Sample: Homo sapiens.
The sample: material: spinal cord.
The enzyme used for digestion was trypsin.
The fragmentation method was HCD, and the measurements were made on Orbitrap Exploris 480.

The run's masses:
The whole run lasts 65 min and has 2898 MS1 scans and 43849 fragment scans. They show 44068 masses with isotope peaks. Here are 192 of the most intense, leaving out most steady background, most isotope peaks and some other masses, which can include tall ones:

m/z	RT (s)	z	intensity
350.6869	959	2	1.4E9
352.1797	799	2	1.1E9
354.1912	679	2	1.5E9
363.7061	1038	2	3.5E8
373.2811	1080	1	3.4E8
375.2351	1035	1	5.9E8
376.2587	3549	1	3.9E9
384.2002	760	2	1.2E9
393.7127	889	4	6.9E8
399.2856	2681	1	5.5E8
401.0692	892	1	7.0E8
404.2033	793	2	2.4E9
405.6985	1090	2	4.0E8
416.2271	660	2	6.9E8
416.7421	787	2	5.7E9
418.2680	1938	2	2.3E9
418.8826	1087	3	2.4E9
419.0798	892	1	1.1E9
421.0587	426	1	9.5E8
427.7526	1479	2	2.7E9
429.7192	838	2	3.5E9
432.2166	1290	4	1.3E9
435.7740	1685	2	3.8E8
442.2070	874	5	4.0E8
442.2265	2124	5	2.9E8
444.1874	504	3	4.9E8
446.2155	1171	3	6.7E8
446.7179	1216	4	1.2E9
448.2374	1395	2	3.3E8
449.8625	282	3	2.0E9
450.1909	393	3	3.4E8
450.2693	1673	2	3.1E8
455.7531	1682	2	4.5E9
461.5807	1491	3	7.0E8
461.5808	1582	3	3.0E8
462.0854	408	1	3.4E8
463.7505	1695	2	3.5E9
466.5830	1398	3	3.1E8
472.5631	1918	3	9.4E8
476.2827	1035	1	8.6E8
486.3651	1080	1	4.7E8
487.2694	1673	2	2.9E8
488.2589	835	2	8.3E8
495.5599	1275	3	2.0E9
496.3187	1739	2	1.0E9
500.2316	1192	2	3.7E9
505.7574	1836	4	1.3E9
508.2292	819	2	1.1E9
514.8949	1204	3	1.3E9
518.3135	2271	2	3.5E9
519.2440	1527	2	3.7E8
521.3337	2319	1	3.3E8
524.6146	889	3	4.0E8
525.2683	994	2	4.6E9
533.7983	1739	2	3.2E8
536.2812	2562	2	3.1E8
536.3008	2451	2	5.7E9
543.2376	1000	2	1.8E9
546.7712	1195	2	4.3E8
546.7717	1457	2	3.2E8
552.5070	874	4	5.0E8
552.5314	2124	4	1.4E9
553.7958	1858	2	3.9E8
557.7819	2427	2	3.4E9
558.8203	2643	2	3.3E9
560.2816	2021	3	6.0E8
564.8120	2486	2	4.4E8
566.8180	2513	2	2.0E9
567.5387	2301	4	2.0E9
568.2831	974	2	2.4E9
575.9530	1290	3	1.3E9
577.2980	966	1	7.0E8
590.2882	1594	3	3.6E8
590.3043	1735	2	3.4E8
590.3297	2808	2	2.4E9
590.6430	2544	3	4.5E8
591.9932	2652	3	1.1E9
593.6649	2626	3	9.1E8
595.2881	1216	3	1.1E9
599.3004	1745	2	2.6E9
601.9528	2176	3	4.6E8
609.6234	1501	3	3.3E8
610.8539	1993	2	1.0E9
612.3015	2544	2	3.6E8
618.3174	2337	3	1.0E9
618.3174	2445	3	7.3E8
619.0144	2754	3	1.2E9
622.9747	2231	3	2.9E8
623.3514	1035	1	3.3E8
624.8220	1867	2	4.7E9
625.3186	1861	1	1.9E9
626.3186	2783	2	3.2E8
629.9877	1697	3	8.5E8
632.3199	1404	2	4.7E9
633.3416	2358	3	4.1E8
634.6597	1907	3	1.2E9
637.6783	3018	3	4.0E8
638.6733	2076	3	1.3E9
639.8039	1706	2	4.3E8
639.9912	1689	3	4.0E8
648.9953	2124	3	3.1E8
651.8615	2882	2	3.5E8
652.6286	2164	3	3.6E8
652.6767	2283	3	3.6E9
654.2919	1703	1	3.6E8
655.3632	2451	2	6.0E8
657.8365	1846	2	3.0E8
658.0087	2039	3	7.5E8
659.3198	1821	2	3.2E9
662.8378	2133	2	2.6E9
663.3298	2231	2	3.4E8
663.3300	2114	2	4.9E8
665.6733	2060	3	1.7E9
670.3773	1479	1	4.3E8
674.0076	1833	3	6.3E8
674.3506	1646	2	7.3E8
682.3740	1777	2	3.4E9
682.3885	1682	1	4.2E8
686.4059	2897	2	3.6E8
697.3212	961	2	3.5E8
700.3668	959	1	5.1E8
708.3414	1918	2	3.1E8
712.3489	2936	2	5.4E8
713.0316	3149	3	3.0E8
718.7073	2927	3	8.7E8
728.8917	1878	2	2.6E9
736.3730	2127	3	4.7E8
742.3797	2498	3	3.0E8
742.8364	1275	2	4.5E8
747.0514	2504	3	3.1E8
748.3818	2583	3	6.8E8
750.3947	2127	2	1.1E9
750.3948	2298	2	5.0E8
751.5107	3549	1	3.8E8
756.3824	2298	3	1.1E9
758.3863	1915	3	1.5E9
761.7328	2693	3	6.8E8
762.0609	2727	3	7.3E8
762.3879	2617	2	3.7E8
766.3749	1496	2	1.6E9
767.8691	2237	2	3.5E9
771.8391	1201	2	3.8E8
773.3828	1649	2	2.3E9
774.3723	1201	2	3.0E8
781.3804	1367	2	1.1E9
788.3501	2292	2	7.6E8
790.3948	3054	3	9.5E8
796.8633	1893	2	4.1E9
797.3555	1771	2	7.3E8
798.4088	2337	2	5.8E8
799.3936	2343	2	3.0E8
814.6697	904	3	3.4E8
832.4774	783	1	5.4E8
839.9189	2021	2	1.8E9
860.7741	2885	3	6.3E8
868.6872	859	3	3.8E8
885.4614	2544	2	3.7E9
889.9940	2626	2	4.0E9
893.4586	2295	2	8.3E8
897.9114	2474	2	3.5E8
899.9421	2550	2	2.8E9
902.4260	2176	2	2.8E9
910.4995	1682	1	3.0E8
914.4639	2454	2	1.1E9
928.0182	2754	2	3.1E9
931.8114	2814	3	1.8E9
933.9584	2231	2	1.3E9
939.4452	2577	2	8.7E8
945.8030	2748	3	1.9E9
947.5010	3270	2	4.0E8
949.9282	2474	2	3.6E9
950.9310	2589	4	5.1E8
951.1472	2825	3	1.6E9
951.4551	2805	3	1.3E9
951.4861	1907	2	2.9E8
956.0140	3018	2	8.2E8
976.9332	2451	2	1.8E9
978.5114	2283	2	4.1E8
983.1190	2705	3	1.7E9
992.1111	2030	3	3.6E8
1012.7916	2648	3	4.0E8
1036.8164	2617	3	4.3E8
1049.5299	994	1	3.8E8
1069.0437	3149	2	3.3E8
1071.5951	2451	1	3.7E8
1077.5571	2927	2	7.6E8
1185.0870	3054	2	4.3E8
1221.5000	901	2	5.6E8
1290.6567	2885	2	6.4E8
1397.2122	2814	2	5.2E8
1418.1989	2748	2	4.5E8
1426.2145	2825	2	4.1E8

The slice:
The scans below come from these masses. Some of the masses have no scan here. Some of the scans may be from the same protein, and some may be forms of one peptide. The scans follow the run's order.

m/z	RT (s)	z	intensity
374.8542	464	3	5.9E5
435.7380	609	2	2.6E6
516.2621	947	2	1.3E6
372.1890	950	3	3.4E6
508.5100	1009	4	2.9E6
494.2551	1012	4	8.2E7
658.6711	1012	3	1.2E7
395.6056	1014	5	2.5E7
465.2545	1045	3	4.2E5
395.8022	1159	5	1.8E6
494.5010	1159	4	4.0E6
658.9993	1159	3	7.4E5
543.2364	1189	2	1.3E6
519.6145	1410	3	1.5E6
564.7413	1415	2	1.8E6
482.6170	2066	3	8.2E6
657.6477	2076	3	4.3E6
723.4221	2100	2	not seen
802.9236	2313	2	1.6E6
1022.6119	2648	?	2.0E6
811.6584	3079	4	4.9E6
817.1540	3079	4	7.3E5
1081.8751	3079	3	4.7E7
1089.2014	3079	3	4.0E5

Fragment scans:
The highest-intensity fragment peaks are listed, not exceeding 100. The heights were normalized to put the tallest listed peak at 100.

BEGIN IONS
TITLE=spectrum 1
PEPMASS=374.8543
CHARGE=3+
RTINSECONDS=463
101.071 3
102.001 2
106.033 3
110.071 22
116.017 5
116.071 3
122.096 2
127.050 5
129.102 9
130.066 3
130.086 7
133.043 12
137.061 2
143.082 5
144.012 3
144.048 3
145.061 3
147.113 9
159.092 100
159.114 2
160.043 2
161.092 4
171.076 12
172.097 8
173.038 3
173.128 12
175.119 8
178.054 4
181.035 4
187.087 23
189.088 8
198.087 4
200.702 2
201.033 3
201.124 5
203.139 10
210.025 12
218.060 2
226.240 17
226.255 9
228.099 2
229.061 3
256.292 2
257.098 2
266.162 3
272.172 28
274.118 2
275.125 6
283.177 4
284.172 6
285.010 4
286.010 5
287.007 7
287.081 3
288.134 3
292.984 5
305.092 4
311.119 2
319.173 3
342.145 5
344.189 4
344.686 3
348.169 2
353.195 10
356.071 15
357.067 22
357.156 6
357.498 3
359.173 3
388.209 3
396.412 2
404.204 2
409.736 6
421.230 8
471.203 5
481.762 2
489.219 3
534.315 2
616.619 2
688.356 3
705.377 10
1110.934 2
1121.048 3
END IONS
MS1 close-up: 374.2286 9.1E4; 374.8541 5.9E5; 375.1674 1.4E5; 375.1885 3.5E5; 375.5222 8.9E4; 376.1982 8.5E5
Matches:
1. C[Carbamidomethyl]GSLGNIHHK - secure
Ions assigned:
mz,ion
110.071,imm. H
129.102,y1-H2O
130.086,y1-NH3
133.043,a1
147.113,y1
218.060,b2
266.162,y2-H2O
284.172,y2
287.081,b3-H2O
305.092,b3
353.195,y6²⁺
404.204,y3-NH3
409.736,y7²⁺
421.230,y3
481.762,y9²⁺
534.315,y4
688.356,y6-NH3
705.377,y6

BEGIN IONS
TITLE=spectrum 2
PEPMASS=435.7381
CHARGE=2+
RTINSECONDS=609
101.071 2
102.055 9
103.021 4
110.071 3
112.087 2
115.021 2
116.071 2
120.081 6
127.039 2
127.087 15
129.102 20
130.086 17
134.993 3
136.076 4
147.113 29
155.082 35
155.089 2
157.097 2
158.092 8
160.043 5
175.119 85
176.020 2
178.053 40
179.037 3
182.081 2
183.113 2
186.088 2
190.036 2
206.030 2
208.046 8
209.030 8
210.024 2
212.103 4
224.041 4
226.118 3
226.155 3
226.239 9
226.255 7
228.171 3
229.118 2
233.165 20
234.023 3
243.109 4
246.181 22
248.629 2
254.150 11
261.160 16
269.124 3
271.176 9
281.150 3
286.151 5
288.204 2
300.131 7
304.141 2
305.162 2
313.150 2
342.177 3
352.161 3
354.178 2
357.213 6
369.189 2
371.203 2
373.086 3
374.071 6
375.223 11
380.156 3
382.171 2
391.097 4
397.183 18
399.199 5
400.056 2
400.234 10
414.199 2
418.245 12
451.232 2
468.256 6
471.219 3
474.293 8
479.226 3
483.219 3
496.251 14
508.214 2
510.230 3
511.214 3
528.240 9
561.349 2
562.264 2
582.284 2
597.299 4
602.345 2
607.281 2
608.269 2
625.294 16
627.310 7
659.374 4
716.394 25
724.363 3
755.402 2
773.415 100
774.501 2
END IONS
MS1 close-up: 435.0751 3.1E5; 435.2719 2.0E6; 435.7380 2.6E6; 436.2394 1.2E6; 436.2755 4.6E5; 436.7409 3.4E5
Matches:
1. PGGGQVEVK - secure
Ions assigned:
mz,ion
101.071,imm. Q
102.055,imm. E
127.087,a2
129.102,y1-H2O
130.086,y1-NH3
147.113,y1
155.082,b2
158.092,GQ-CO internal
186.088,GQ internal
212.103,b3
228.171,y2-H2O
229.118,VE internal
243.109,GGQ internal
246.181,y2
269.124,b4
300.131,GGGQ internal
342.177,GGQV internal
357.213,y3-H2O
369.189,a5
375.223,y3
380.156,b5-NH3
397.183,b5
414.199,GQVE internal
468.256,a6
474.293,y4
479.226,b6-NH3
496.251,b6
597.299,a7
602.345,y5
607.281,b7-H2O
608.269,b7-NH3
625.294,b7
659.374,y6
716.394,y7
724.363,b8
755.402,y8-H2O
773.415,y8

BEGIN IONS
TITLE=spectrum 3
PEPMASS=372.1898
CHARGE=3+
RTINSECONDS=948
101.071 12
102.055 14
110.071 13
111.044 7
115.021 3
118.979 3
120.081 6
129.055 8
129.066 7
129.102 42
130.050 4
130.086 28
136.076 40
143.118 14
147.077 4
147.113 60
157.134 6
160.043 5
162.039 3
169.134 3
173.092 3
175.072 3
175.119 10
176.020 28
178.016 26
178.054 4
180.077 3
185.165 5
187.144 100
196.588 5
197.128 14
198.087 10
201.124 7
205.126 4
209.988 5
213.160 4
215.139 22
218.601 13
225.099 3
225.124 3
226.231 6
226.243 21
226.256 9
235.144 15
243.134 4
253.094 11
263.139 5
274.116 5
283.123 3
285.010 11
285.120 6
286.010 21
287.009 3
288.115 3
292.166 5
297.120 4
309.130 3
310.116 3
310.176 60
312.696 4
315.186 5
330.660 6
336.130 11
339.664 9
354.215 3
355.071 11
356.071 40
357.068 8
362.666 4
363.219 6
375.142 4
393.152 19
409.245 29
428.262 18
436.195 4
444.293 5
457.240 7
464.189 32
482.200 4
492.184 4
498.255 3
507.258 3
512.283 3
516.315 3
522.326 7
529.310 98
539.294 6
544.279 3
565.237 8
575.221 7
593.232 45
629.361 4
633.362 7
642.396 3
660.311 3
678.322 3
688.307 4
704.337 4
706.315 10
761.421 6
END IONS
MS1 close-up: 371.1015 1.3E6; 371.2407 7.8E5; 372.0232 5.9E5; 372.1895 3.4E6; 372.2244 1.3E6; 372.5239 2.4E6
Matches:
1. TDHGAE[Dehydrated]IVYK - uncertain
2. TD[Dehydrated]HGAEIVYK - outside chance
3. T[Dehydrated]DHGAEIVYK - outside chance
These differ only in where the modification sits.
Ions assigned (first sequence):
mz,ion
110.071,imm. H
129.102,y1-H2O
130.086,y1-NH3
136.076,imm. Y
147.077,y2-NH3²⁺
147.113,y1
205.126,y3²⁺
288.115,b6-H2O²⁺
292.166,y2-H2O
297.120,b6²⁺
310.116,DHG internal
310.176,y2
336.130,b3-H2O
393.152,b4-H2O
409.245,y3
464.189,b5-H2O
482.200,b5
498.255,y9-H2O²⁺
507.258,y9²⁺
522.326,y4
565.237,a6
575.221,b6-H2O
593.232,b6
633.362,y5
678.322,a7
688.307,b7-H2O
706.315,b7
761.421,y7

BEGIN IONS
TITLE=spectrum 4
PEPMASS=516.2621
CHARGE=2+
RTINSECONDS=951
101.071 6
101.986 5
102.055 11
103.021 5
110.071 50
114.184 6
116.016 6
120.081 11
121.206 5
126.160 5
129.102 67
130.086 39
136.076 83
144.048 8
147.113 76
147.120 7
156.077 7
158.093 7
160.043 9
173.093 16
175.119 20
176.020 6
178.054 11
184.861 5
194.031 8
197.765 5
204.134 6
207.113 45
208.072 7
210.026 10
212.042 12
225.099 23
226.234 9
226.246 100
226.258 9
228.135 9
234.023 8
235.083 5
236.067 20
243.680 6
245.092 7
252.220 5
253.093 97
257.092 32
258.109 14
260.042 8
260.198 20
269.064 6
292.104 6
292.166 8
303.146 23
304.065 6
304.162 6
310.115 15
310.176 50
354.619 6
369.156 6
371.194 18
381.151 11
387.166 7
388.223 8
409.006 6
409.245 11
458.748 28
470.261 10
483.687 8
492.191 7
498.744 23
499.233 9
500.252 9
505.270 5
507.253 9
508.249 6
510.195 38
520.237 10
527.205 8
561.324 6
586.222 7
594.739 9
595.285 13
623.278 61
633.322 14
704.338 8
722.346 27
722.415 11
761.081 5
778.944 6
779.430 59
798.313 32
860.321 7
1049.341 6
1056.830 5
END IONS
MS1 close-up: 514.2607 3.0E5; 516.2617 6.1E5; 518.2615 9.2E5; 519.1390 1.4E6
Matches:
1. DHGAEIVYK - secure
Ions assigned:
mz,ion
102.055,imm. E
110.071,imm. H
129.102,y1-H2O
130.086,y1-NH3
136.076,imm. Y
147.113,y1
225.099,a2
235.083,b2-H2O
253.093,b2
258.109,GAE internal
292.104,b3-H2O
292.166,y2-H2O
310.115,b3
310.176,y2
371.194,GAEI internal
381.151,b4
409.245,y3
458.748,y8²⁺
505.270,EIVY internal
507.253,parent-H2O²⁺
510.195,b5
595.285,a6
623.278,b6
704.338,b7-H2O
722.346,b7
722.415,y6
779.430,y7

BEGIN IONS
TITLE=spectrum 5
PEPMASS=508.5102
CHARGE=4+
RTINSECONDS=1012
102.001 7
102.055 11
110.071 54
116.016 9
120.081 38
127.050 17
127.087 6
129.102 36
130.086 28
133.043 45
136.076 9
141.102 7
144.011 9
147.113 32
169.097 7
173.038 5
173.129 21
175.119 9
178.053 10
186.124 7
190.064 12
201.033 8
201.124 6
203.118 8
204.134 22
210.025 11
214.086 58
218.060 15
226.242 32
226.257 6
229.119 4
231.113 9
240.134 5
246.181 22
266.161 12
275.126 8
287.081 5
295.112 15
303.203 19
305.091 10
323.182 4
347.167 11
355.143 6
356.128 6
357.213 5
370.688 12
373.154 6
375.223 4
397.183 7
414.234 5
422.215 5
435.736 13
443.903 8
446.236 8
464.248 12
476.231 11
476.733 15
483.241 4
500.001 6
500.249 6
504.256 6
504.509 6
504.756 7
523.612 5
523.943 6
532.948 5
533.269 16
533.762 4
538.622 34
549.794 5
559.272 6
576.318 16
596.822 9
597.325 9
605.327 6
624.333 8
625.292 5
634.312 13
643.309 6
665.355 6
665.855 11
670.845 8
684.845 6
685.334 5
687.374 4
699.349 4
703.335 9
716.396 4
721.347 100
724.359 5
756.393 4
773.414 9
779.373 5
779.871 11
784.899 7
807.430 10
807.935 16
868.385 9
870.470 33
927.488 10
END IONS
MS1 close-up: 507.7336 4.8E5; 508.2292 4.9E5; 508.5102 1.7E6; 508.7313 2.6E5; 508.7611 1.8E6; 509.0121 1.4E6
Matches: no confident match

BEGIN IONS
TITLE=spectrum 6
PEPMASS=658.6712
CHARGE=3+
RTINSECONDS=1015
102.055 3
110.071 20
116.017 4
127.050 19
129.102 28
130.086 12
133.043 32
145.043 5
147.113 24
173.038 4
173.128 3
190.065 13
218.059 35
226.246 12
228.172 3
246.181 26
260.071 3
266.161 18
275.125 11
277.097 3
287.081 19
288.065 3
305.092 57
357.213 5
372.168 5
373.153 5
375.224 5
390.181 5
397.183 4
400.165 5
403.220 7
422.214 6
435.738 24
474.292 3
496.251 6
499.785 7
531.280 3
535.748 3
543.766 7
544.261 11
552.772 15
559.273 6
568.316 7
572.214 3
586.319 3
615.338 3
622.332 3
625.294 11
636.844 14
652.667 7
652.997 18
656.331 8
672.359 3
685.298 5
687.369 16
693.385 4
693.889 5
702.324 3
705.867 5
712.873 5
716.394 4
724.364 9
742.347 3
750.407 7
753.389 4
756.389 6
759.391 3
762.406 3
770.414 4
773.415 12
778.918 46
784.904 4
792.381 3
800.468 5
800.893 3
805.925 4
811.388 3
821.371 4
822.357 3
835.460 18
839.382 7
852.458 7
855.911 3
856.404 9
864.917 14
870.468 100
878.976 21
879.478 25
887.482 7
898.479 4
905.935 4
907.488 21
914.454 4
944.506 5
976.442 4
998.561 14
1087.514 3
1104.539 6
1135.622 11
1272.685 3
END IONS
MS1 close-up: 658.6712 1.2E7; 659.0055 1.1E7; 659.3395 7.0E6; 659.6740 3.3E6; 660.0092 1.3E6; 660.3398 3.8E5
Against scan 1, this peptide measures about 851.45 Da heavier. Recurring here: that scan's b2, b3 and y1. Moved by the same mass, divided by the ion's charge: that scan's y2 to 1135.622 (y11 here), y3 to 1272.685 (y12 here), y6²⁺ to 778.918 (y15²⁺ here), y7²⁺ to 835.460 (y16²⁺ here), y9²⁺ to 907.488 (y18²⁺ here).
Matches:
1. C[Carbamidomethyl]GSLGNIHHKPGGGQVEVK - secure
Ions assigned:
mz,ion
102.055,imm. E
110.071,imm. H
129.102,y1-H2O
130.086,y1-NH3
133.043,a1
147.113,y1
190.065,a2
218.059,b2
228.172,y2-H2O
246.181,y2
266.161,HK internal
275.125,HH internal
277.097,a3
287.081,b3-H2O
305.092,b3
357.213,y3-H2O
375.224,y3
397.183,PGGGQ internal
400.165,b4-H2O
403.220,HHK internal
422.214,GNIH internal
435.738,y9²⁺
474.292,y4
496.251,PGGGQV internal
499.785,y10²⁺
543.766,b10-H2O²⁺
544.261,b10-NH3²⁺
552.772,b10²⁺
568.316,y11²⁺
572.214,b6-NH3
586.319,y17³⁺
636.844,y12²⁺
652.667,parent-H2O³⁺
652.997,parent-NH3³⁺
685.298,b7-NH3
693.385,y13²⁺
693.889,y13²⁺ 13C
702.324,b7
716.394,y7
742.347,b15-NH3²⁺
750.407,y14²⁺
756.389,y8-NH3
773.415,y8
778.918,y15²⁺
811.388,a8
821.371,b8-H2O
822.357,b8-NH3
835.460,y16²⁺
839.382,b8
852.458,y9-H2O
855.911,b17-H2O²⁺
856.404,b17-NH3²⁺
864.917,b17²⁺
870.468,y9
878.976,y17²⁺
879.478,y17²⁺ 13C
898.479,y18-H2O²⁺
905.935,b18-NH3²⁺
907.488,y18²⁺
914.454,b18²⁺
976.442,b9
998.561,y10
1087.514,b10-NH3
1104.539,b10
1135.622,y11
1272.685,y12

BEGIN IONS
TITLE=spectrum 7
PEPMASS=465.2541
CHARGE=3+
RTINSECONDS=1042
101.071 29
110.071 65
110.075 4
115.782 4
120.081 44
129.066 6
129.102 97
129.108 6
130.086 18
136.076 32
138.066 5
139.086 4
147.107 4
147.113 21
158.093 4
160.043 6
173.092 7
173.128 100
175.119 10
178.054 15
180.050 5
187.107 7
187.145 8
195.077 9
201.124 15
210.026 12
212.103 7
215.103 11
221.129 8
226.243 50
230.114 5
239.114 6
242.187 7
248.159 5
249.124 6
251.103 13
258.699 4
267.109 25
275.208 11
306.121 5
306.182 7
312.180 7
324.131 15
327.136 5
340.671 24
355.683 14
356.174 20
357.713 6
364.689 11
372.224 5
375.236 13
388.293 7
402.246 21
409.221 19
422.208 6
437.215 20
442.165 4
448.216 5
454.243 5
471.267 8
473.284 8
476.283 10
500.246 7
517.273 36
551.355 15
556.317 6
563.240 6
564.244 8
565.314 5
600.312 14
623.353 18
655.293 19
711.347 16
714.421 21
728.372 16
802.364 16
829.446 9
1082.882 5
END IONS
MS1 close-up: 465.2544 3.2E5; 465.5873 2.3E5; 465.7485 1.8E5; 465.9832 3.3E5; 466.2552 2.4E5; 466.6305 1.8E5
Matches:
1. HEGLKN[Deamidated]YYLKK - secure
Ions assigned:
mz,ion
110.071,imm. H
129.102,y1-H2O
130.086,y1-NH3
136.076,imm. Y
147.113,y1
239.114,a2
267.109,b2
275.208,y2
306.121,b3-H2O
324.131,b3
340.671,b6²⁺
357.713,y5²⁺
388.293,y3
409.221,a4
422.208,b7²⁺
437.215,b4
442.165,N[Deamidated]YY internal
551.355,y4
565.314,b5
714.421,y5
829.446,y6

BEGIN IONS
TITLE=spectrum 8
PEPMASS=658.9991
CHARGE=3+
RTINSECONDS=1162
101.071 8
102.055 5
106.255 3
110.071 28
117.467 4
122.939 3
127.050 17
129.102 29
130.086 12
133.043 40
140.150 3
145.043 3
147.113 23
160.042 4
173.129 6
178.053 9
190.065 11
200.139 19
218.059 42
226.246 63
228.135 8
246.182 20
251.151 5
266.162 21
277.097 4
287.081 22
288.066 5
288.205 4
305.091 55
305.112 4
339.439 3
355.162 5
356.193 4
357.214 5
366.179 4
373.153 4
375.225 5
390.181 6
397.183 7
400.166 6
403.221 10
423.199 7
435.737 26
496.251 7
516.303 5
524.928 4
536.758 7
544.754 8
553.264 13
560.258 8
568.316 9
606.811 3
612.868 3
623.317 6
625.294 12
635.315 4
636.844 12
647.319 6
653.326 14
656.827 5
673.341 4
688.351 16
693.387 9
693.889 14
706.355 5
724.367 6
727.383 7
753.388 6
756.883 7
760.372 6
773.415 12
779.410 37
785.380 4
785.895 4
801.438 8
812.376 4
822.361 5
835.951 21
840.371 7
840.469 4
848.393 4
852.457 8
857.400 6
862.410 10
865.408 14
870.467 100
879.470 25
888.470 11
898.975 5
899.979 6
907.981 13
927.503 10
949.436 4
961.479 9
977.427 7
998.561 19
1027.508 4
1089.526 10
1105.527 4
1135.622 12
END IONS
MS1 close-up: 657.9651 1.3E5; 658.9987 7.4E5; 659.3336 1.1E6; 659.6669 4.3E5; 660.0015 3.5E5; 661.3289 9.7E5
Relative to scan 6, the neutral mass is about 0.98 Da heavier. The peaks in common include that scan's y8, y9, y9²⁺, y10, y11, y11²⁺, y12²⁺ and y13²⁺. Moved by the same mass, divided by the ion's charge: that scan's b8 to 840.371, b9 to 977.427, b10 to 1105.527, b10²⁺ to 553.264, b17²⁺ to 865.408.
Matches:
1. C[Carbamidomethyl]GSLGN[Deamidated]IHHKPGGGQVEVK - probable
Ions assigned:
mz,ion
101.071,imm. Q
102.055,imm. E
110.071,imm. H
129.102,y1-H2O
130.086,y1-NH3
133.043,a1
147.113,y1
190.065,a2
200.139,QV-CO internal
218.059,b2
228.135,QV internal
246.182,y2
251.151,IH internal
266.162,HK internal
277.097,a3
287.081,b3-H2O
305.091,b3
357.214,y3-H2O
366.179,N[Deamidated]IH internal
375.225,y3
397.183,PGGGQ internal
400.166,b4-H2O
403.221,HHK internal
423.199,GN[Deamidated]IH internal
435.737,y9²⁺
496.251,PGGGQV internal
516.303,IHHK internal
544.754,b10-NH3²⁺
553.264,b10²⁺
568.316,y11²⁺
636.844,y12²⁺
653.326,parent-NH3³⁺
693.387,y13²⁺
693.889,y13²⁺ 13C
773.415,y8
779.410,y15²⁺
812.376,a8
822.361,b8-H2O
835.951,y16²⁺
840.371,b8
852.457,y9-H2O
865.408,b17²⁺
870.467,y9
879.470,y17²⁺
898.975,y18-H2O²⁺
907.981,y18²⁺
949.436,a9
977.427,b9
998.561,y10
1105.527,b10
1135.622,y11

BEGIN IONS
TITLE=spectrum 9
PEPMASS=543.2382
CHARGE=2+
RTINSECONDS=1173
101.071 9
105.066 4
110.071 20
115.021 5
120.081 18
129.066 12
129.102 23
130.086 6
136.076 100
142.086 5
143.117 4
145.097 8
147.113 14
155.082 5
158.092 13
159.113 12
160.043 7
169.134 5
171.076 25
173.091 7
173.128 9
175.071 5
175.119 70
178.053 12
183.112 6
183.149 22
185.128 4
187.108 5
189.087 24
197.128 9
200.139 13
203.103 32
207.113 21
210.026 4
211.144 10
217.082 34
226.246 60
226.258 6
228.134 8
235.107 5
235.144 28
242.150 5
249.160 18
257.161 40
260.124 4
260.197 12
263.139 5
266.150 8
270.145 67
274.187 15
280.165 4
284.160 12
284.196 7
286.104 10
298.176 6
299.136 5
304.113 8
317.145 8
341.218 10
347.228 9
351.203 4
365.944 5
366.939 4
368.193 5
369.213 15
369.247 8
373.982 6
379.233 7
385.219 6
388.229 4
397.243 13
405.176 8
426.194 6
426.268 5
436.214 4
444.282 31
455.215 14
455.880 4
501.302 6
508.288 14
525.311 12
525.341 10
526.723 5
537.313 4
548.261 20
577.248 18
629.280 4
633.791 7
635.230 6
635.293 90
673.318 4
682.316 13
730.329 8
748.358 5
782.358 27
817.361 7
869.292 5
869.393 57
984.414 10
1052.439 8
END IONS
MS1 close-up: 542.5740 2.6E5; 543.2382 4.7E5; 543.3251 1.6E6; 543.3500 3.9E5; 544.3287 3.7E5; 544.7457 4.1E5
Matches:
1. TDSFSC[Carbamidomethyl]NVR - secure
Ions assigned:
mz,ion
120.081,imm. F
158.092,y1-NH3
175.119,y1
189.087,a2
217.082,b2
257.161,y2-NH3
274.187,y2
286.104,b3-H2O
304.113,b3
388.229,y3
426.194,y7-H2O²⁺
548.261,y4
635.293,y5
782.358,y6
869.393,y7
984.414,y8

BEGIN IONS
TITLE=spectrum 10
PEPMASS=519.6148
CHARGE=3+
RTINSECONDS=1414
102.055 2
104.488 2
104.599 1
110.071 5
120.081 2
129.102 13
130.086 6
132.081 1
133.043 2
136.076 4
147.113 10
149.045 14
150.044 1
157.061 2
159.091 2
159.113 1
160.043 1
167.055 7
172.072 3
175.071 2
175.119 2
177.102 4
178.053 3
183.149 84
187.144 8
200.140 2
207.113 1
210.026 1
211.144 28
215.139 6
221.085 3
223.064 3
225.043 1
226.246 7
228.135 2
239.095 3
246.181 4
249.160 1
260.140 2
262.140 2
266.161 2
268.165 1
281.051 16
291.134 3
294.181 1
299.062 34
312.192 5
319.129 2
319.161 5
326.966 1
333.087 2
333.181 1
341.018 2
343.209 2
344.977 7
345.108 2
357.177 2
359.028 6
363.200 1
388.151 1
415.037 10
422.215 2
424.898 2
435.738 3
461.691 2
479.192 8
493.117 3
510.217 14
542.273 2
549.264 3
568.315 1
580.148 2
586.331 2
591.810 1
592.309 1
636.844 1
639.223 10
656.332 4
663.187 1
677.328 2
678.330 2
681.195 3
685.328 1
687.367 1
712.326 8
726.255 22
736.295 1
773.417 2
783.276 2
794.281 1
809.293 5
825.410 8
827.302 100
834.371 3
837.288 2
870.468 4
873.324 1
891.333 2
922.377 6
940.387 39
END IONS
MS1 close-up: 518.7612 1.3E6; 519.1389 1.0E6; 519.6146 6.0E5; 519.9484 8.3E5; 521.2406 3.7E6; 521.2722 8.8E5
Compared with scan 6, this peptide measures about 417.17 Da lighter. Shared peaks include scan 6's y1, y2, y8, y9, y9²⁺, y11²⁺ and y12²⁺. Moved by the same mass, divided by the ion's charge: scan 6's b8 to 422.215 (b4 here), b10 to 687.367 (b6 here), b17²⁺ to 656.332 (b13²⁺ here).
Matches:
1. GNIHHKPGGGQVEVK - probable
Ions assigned:
mz,ion
102.055,imm. E
110.071,imm. H
129.102,y1-H2O
130.086,y1-NH3
147.113,y1
172.072,b2
246.181,y2
422.215,b4
424.898,y12³⁺
435.738,y9²⁺
542.273,b11²⁺
568.315,y11²⁺
591.810,b12²⁺
592.309,b12²⁺ 13C
636.844,y12²⁺
656.332,b13²⁺
687.367,b6
773.417,y8
870.468,y9

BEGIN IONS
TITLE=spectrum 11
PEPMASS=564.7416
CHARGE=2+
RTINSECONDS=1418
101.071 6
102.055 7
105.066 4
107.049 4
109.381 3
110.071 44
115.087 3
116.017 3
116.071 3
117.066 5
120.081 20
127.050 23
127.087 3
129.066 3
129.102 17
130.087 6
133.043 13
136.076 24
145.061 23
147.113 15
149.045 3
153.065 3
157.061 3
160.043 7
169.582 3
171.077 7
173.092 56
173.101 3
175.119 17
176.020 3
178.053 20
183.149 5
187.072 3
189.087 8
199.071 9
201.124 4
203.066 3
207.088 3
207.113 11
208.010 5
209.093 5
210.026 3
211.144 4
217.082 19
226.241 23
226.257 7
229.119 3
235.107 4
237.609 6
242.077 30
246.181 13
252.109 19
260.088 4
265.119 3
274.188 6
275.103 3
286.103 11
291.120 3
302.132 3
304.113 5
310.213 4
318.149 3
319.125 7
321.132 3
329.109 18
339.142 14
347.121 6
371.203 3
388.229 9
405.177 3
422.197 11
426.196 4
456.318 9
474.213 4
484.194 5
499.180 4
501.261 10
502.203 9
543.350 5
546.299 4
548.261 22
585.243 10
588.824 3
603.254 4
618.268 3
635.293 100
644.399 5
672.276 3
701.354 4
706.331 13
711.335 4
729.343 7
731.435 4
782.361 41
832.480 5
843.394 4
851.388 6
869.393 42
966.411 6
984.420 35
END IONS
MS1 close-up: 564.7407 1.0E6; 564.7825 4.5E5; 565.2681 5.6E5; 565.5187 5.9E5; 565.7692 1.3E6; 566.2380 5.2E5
Against scan 9, the neutral mass is about 43.01 Da heavier. Recurring here: that scan's y1, y2, y3, y4, y5, y6, y7 and y8. Moved by the same mass: scan 9's b2 to 260.088, b3 to 347.121.
Matches:
1. [Carbamyl]-TDSFSC[Carbamidomethyl]NVR - favoured
Ions assigned:
mz,ion
117.066,a1
120.081,imm. F
133.043,imm. C(cam)
145.061,b1
175.119,y1
203.066,DS internal
207.113,SF-CO internal
235.107,SF internal
242.077,b2-H2O
260.088,b2
274.188,y2
318.149,y5²⁺
319.125,a3
329.109,b3-H2O
347.121,b3
371.203,y3-NH3
388.229,y3
426.196,y7-H2O²⁺
548.261,y4
618.268,y5-NH3
635.293,y5
782.361,y6
851.388,y7-H2O
869.393,y7
966.411,y8-H2O
984.420,y8

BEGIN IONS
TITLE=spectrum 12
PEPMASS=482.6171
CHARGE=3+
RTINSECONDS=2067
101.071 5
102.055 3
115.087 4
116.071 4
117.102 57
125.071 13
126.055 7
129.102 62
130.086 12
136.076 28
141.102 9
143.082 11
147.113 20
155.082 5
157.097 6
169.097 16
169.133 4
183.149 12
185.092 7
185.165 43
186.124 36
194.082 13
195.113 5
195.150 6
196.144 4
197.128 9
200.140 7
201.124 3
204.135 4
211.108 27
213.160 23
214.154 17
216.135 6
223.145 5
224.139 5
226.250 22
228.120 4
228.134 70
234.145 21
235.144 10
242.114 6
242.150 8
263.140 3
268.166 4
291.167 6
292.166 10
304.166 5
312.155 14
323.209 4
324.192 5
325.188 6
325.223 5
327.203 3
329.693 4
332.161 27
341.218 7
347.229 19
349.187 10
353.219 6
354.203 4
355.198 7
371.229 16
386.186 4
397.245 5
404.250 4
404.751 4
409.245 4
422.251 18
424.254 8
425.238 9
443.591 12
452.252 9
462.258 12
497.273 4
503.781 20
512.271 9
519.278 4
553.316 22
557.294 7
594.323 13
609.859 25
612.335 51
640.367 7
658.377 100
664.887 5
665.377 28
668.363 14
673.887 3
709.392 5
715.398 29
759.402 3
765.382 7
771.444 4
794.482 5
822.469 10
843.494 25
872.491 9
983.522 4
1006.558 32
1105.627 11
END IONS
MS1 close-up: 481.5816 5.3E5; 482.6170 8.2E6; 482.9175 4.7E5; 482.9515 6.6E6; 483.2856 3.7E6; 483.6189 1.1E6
Matches:
1. VQIVYK[Carbamidomethyl]PVDLSK - favoured
Ions assigned:
mz,ion
101.071,imm. Q
129.102,y1-H2O
130.086,y1-NH3
136.076,imm. Y
147.113,y1
169.133,PV-CO internal
185.165,IV-CO internal
197.128,PV internal
200.140,a2
201.124,LS internal
211.108,b2-NH3
213.160,IV internal
214.154,QI-CO internal
216.135,y2-H2O
228.134,b2
234.145,y2
235.144,VY-CO internal
242.150,QI internal
263.140,VY internal
312.155,PVD internal
323.209,b3-H2O
324.192,b3-NH3
329.693,y6²⁺
341.218,b3
347.229,y3
349.187,YK[Carbamidomethyl] internal
422.251,y7²⁺
425.238,PVDL internal
462.258,y4
497.273,K[Carbamidomethyl]PVD internal
503.781,y8²⁺
512.271,PVDLS internal
553.316,y9²⁺
609.859,y10²⁺
640.367,y6-H2O
658.377,y6
664.887,y11-H2O²⁺
665.377,y11-NH3²⁺
673.887,y11²⁺
771.444,b6-NH3
843.494,y7
1006.558,y8
1105.627,y9

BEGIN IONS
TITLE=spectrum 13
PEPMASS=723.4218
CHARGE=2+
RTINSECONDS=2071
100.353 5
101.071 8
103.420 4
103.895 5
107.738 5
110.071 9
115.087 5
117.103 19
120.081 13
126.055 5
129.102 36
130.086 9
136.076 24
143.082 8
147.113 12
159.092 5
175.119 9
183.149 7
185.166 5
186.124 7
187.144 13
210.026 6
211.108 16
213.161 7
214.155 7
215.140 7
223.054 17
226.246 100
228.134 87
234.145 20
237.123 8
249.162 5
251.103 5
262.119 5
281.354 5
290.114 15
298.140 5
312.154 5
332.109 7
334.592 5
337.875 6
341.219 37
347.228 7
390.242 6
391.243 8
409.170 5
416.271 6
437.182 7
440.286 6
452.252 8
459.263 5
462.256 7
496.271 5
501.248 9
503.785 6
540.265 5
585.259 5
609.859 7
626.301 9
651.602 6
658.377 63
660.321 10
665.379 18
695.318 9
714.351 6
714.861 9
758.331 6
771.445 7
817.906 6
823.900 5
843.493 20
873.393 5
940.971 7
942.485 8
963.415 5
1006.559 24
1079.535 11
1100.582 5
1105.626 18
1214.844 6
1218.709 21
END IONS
Matches:
1. VQIVYK[Carbamidomethyl]PVDLSK - probable
Ions assigned:
mz,ion
101.071,imm. Q
129.102,y1-H2O
130.086,y1-NH3
136.076,imm. Y
147.113,y1
185.166,IV-CO internal
211.108,b2-NH3
213.161,IV internal
228.134,b2
234.145,y2
312.154,PVD internal
341.219,b3
347.228,y3
440.286,b4
462.256,y4
503.785,y8²⁺
609.859,y10²⁺
658.377,y6
665.379,y11-NH3²⁺
771.445,b6-NH3
843.493,y7
1006.559,y8
1105.626,y9
1218.709,y10

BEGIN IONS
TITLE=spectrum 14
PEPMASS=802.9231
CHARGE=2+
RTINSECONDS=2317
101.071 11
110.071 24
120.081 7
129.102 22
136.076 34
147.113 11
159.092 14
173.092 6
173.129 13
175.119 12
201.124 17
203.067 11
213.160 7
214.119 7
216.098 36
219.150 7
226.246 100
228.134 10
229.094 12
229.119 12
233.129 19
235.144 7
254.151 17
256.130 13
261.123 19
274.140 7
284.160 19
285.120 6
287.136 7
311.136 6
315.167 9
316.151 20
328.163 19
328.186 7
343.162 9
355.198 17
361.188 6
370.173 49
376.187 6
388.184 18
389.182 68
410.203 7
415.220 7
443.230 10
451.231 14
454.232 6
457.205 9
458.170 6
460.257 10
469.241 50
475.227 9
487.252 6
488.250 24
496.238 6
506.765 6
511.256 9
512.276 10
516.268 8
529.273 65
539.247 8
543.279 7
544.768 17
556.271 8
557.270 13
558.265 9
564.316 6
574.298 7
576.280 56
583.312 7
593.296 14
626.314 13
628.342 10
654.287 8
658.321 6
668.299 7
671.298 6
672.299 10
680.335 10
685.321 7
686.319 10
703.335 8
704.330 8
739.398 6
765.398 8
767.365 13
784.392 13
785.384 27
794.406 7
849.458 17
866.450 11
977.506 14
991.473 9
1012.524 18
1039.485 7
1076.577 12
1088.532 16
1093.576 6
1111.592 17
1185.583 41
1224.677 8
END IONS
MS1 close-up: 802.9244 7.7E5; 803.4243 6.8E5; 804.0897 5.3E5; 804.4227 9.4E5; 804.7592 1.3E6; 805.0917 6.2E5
Matches:
1. [Delta:H(2)C(2)]-IGSLDNITHVPGGGNK - uncertain
Ions assigned:
mz,ion
110.071,imm. H
129.102,y1-H2O
147.113,y1
284.160,b3
512.276,b5
529.273,y6
626.314,b6
628.342,y7
739.398,b7
765.398,y8
794.406,parent-NH3²⁺
866.450,y9
977.506,b9
1076.577,b10
1093.576,y11

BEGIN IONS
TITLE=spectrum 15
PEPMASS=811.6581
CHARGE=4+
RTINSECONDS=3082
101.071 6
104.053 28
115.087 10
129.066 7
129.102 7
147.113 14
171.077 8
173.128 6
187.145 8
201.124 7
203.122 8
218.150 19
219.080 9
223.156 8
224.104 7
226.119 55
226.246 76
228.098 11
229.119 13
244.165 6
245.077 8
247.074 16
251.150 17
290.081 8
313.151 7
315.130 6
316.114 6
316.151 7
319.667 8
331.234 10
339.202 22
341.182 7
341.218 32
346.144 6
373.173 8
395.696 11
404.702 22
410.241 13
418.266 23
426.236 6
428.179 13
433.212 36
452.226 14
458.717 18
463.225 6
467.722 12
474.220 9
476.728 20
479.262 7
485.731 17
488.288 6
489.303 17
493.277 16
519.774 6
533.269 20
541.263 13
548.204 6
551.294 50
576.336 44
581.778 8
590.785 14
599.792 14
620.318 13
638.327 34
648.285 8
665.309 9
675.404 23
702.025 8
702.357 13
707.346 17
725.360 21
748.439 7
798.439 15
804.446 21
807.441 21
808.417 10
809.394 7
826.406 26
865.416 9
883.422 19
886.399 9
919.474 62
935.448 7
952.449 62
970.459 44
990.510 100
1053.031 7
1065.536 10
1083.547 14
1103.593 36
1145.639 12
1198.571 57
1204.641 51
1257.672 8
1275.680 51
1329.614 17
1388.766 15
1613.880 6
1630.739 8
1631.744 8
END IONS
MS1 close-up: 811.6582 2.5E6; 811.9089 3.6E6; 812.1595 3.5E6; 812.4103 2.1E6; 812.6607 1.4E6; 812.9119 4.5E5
Matches:
1. HLSNVSSTGSIDMVDSPQLATLADEVSASLAK - secure
Ions assigned:
mz,ion
101.071,imm. Q
104.053,imm. M
129.102,y1-H2O
147.113,y1
201.124,y2-NH3
218.150,y2
219.080,DM-CO internal
223.156,a2
226.119,PQ internal
229.119,ID internal
245.077,DE internal
247.074,DM internal
251.150,b2
313.151,SPQ internal
316.114,ADE internal
316.151,SID internal
319.667,b6²⁺
331.234,y3
339.202,PQL internal
346.144,DMV internal
373.173,GSID internal
404.702,b8-H2O²⁺
410.241,PQLA internal
418.266,y4
426.236,SPQL internal
428.179,DSPQ internal
433.212,b9-H2O²⁺
452.226,b4
476.728,b10-H2O²⁺
485.731,b10²⁺
489.303,y5
533.269,b11-H2O²⁺
551.294,b5
576.336,y6
590.785,b12-H2O²⁺
599.792,b12²⁺
620.318,b6-H2O
638.327,b6
665.309,b13²⁺
675.404,y7
707.346,b7-H2O
725.360,b7
798.439,y16-H2O²⁺
804.446,y8
807.441,y16²⁺
826.406,b8
865.416,b9-H2O
883.422,b9
919.474,y9
952.449,b10-H2O
970.459,b10
990.510,y10
1065.536,b11-H2O
1083.547,b11
1103.593,y11
1198.571,b12
1204.641,y12
1257.672,y13-H2O
1275.680,y13
1329.614,b13
1388.766,y14
1613.880,y16
1630.739,b16
1631.744,b16 13C

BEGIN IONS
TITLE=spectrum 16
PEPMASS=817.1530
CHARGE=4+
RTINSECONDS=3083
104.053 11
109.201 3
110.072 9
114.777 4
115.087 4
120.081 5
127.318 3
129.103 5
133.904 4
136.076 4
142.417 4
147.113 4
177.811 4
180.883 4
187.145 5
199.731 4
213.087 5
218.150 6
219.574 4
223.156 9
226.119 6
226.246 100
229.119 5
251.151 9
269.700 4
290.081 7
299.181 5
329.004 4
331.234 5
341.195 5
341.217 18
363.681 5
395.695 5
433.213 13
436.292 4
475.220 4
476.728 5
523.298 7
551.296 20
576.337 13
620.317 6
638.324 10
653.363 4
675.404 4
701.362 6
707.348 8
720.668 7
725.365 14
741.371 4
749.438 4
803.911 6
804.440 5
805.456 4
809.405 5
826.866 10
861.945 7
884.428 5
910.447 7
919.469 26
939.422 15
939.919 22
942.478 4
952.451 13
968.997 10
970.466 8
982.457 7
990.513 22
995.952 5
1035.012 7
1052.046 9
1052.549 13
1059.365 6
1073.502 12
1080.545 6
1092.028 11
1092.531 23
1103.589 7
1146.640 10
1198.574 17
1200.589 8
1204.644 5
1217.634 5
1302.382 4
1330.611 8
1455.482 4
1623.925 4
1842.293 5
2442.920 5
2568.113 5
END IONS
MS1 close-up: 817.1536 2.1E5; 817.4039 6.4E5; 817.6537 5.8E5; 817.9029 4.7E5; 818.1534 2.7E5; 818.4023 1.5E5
Against scan 15, this peptide measures about 21.98 Da heavier. The peaks in common include that scan's y3, y6, y7, y8, y9, y10, y11 and y12.
Matches:
1. HLSNVSSTGSIDMVDSPQLATLADEVSASLAK with a sodium ion in place of a proton (+21.982 Da); the site is not settled - probable
Ions assigned:
mz,ion
104.053,imm. M
110.072,imm. H
129.103,y1-H2O
147.113,y1
218.150,y2
223.156,a2
226.119,PQ internal
229.119,ID internal
251.151,b2
331.234,y3
433.213,b9-H2O²⁺
476.728,b10-H2O²⁺
523.298,a5
551.296,b5
576.337,y6
620.317,b6-H2O
638.324,b6
675.404,y7
707.348,b7-H2O
725.365,b7
804.440,y8
826.866,b16²⁺
919.469,y9
939.422,b18²⁺
939.919,b18²⁺ 13C
952.451,b10-H2O
968.997,y19²⁺
970.466,b10
990.513,y10
1073.502,b21-NH3²⁺
1092.028,y21²⁺
1092.531,y21²⁺ 13C
1103.589,y11
1198.574,b12
1204.644,y12

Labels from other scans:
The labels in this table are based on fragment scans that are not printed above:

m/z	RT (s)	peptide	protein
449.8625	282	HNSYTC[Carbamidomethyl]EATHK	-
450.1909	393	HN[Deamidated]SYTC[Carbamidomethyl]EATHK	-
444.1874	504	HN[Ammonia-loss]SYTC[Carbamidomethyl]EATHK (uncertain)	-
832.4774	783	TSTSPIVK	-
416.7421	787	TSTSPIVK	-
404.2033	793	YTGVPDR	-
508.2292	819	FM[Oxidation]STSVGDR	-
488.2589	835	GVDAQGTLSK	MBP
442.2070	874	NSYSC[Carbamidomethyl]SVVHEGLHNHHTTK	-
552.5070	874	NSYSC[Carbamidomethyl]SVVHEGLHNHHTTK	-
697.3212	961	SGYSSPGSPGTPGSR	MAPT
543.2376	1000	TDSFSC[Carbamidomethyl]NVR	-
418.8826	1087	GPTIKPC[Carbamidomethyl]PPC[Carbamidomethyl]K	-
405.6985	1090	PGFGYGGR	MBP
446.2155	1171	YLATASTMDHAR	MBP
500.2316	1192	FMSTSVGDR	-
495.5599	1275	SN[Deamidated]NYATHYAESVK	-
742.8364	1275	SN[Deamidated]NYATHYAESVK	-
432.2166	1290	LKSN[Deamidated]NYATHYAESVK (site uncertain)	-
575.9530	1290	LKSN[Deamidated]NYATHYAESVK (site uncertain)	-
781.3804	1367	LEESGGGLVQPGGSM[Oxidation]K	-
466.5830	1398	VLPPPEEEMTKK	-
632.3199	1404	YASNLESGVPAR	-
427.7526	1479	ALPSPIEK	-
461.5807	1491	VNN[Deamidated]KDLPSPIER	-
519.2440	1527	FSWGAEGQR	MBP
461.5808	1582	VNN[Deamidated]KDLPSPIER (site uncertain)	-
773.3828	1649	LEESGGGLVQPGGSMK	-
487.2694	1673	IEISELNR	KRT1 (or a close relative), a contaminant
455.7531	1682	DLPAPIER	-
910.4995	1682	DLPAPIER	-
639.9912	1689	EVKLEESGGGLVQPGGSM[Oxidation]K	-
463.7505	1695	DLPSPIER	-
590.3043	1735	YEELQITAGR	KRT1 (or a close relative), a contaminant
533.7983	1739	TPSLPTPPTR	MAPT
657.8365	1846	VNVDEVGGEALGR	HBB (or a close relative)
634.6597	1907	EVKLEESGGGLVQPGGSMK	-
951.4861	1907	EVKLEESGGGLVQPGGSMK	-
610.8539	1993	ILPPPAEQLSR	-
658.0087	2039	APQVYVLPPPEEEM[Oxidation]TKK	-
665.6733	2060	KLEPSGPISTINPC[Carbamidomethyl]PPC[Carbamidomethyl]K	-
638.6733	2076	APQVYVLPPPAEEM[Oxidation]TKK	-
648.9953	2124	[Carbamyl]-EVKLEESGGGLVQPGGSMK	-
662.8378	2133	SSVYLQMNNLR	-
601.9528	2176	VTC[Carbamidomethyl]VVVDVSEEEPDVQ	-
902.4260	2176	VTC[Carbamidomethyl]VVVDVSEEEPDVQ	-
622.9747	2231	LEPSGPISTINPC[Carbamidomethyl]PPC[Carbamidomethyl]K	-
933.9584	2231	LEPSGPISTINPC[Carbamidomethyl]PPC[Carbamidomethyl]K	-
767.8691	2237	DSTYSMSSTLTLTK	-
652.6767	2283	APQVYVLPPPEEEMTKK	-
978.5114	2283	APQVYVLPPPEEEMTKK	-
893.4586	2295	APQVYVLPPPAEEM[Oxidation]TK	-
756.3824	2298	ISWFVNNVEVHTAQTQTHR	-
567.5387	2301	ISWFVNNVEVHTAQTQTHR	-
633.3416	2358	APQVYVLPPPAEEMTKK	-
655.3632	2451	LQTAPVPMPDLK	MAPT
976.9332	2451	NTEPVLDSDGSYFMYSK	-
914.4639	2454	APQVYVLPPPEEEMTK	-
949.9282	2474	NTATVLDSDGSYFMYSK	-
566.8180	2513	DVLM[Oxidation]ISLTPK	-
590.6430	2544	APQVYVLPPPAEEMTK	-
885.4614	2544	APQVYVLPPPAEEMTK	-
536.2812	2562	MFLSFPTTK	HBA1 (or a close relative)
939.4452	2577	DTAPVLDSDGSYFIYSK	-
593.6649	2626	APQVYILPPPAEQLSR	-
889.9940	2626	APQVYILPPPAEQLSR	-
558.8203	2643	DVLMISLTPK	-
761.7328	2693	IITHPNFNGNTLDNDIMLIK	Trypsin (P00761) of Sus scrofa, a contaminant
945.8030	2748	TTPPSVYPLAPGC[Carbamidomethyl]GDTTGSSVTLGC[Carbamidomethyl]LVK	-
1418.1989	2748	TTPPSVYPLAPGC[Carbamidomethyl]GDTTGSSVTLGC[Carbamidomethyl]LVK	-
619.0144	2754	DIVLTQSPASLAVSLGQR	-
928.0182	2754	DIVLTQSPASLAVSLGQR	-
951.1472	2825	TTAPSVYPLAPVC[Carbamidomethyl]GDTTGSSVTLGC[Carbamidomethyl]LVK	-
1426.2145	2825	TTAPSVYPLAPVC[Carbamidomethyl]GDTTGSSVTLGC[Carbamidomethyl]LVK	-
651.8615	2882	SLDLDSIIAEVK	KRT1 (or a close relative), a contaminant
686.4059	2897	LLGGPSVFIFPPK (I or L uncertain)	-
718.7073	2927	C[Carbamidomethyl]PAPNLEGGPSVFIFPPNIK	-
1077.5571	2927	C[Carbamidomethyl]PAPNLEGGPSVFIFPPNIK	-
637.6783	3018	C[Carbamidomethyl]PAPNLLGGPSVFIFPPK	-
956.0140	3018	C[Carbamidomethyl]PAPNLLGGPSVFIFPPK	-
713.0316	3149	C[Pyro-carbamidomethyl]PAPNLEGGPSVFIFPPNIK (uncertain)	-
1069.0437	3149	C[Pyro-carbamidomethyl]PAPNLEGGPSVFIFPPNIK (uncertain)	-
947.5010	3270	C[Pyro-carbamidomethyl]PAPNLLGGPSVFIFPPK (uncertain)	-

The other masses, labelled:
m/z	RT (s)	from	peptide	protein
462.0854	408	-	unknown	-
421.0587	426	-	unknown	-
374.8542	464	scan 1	C[Carbamidomethyl]GSLGNIHHK	MAPT
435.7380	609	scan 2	PGGGQVEVK	MAPT
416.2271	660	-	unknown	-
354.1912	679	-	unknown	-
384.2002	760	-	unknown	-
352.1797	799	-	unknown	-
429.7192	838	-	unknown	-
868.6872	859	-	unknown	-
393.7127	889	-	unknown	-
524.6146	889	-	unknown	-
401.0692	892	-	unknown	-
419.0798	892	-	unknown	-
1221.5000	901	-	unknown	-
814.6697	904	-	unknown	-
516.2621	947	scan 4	DHGAEIVYK	MAPT
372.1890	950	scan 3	TDHGAE[Dehydrated]IVYK (site uncertain)	MAPT
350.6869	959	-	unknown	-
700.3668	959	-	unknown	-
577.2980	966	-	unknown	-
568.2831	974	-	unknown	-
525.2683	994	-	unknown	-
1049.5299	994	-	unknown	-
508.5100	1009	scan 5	unknown	-
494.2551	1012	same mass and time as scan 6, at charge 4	C[Carbamidomethyl]GSLGNIHHKPGGGQVEVK	MAPT
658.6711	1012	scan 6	C[Carbamidomethyl]GSLGNIHHKPGGGQVEVK	MAPT
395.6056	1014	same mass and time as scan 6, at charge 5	C[Carbamidomethyl]GSLGNIHHKPGGGQVEVK	MAPT
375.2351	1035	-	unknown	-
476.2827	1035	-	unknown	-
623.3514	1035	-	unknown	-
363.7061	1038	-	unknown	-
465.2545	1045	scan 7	HEGLKN[Deamidated]YYLKK	-
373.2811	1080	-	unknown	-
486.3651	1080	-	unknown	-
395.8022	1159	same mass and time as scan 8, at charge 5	C[Carbamidomethyl]GSLGN[Deamidated]IHHKPGGGQVEVK	MAPT
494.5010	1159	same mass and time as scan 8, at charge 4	C[Carbamidomethyl]GSLGN[Deamidated]IHHKPGGGQVEVK	MAPT
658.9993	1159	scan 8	C[Carbamidomethyl]GSLGN[Deamidated]IHHKPGGGQVEVK	MAPT
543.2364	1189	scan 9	TDSFSC[Carbamidomethyl]NVR	-
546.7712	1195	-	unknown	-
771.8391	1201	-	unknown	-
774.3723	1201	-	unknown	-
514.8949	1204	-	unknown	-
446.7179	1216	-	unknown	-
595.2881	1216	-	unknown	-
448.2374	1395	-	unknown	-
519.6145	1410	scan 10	GNIHHKPGGGQVEVK	MAPT
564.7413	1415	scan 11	[Carbamyl]-TDSFSC[Carbamidomethyl]NVR (uncertain)	-
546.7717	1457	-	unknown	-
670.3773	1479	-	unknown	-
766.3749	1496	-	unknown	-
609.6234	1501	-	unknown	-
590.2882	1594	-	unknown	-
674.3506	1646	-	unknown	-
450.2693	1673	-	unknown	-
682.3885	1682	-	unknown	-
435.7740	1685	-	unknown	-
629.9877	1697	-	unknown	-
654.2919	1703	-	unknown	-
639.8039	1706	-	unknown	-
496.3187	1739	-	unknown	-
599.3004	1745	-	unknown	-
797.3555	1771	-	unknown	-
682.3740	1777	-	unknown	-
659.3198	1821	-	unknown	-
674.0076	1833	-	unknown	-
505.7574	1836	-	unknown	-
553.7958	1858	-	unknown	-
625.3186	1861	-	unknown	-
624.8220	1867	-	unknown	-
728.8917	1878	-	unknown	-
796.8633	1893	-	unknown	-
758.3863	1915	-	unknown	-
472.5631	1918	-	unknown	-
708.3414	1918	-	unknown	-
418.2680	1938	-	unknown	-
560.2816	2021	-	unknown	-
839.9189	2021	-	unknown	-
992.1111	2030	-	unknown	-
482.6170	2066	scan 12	VQIVYK[Carbamidomethyl]PVDLSK (uncertain)	MAPT, if the peptide is right
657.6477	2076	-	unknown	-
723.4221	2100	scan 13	VQIVYK[Carbamidomethyl]PVDLSK	MAPT
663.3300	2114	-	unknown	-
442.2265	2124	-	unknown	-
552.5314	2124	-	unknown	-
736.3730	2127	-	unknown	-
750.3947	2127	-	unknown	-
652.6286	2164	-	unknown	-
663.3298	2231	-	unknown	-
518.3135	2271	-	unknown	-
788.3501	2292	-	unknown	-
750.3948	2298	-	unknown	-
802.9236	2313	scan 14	[Delta:H(2)C(2)]-IGSLDNITHVPGGGNK (only a guess)	MAPT, if the peptide is right
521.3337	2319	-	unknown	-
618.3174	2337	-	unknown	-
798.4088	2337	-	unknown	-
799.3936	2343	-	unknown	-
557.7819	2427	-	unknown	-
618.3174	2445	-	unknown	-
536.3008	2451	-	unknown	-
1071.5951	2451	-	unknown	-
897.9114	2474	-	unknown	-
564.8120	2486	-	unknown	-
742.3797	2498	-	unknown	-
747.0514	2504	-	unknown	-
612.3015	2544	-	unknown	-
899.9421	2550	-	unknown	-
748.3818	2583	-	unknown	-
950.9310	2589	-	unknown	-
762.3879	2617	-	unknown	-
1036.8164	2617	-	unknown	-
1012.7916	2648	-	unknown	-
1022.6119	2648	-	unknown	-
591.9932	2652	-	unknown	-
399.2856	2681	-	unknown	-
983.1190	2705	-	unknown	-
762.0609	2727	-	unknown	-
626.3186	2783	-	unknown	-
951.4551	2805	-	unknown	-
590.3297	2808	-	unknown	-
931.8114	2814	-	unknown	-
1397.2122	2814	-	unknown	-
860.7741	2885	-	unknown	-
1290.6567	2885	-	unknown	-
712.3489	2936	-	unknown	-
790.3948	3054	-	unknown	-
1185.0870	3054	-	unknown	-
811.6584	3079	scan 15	HLSNVSSTGSIDMVDSPQLATLADEVSASLAK	MAPT
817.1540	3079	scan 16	HLSNVSSTGSIDMVDSPQLATLADEVSASLAK with a sodium ion in place of a proton (+21.982 Da); the site is not settled	MAPT
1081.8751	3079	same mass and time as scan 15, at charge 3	HLSNVSSTGSIDMVDSPQLATLADEVSASLAK	MAPT
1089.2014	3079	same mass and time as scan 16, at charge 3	HLSNVSSTGSIDMVDSPQLATLADEVSASLAK, carrying a sodium ion in place of a proton (+21.982 Da) at an undetermined site	MAPT
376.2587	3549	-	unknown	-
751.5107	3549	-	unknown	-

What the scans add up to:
- Scans 1, 2, 3, 4, 6, 8, 10, 13, 15 and 16: 8 peptides of Microtubule-associated protein tau (MAPT, P10636). These scans cover residues 623-634, 639-657, 703-712 and 724-755 of its 758 residues. Scans 12 and 14 may belong here too.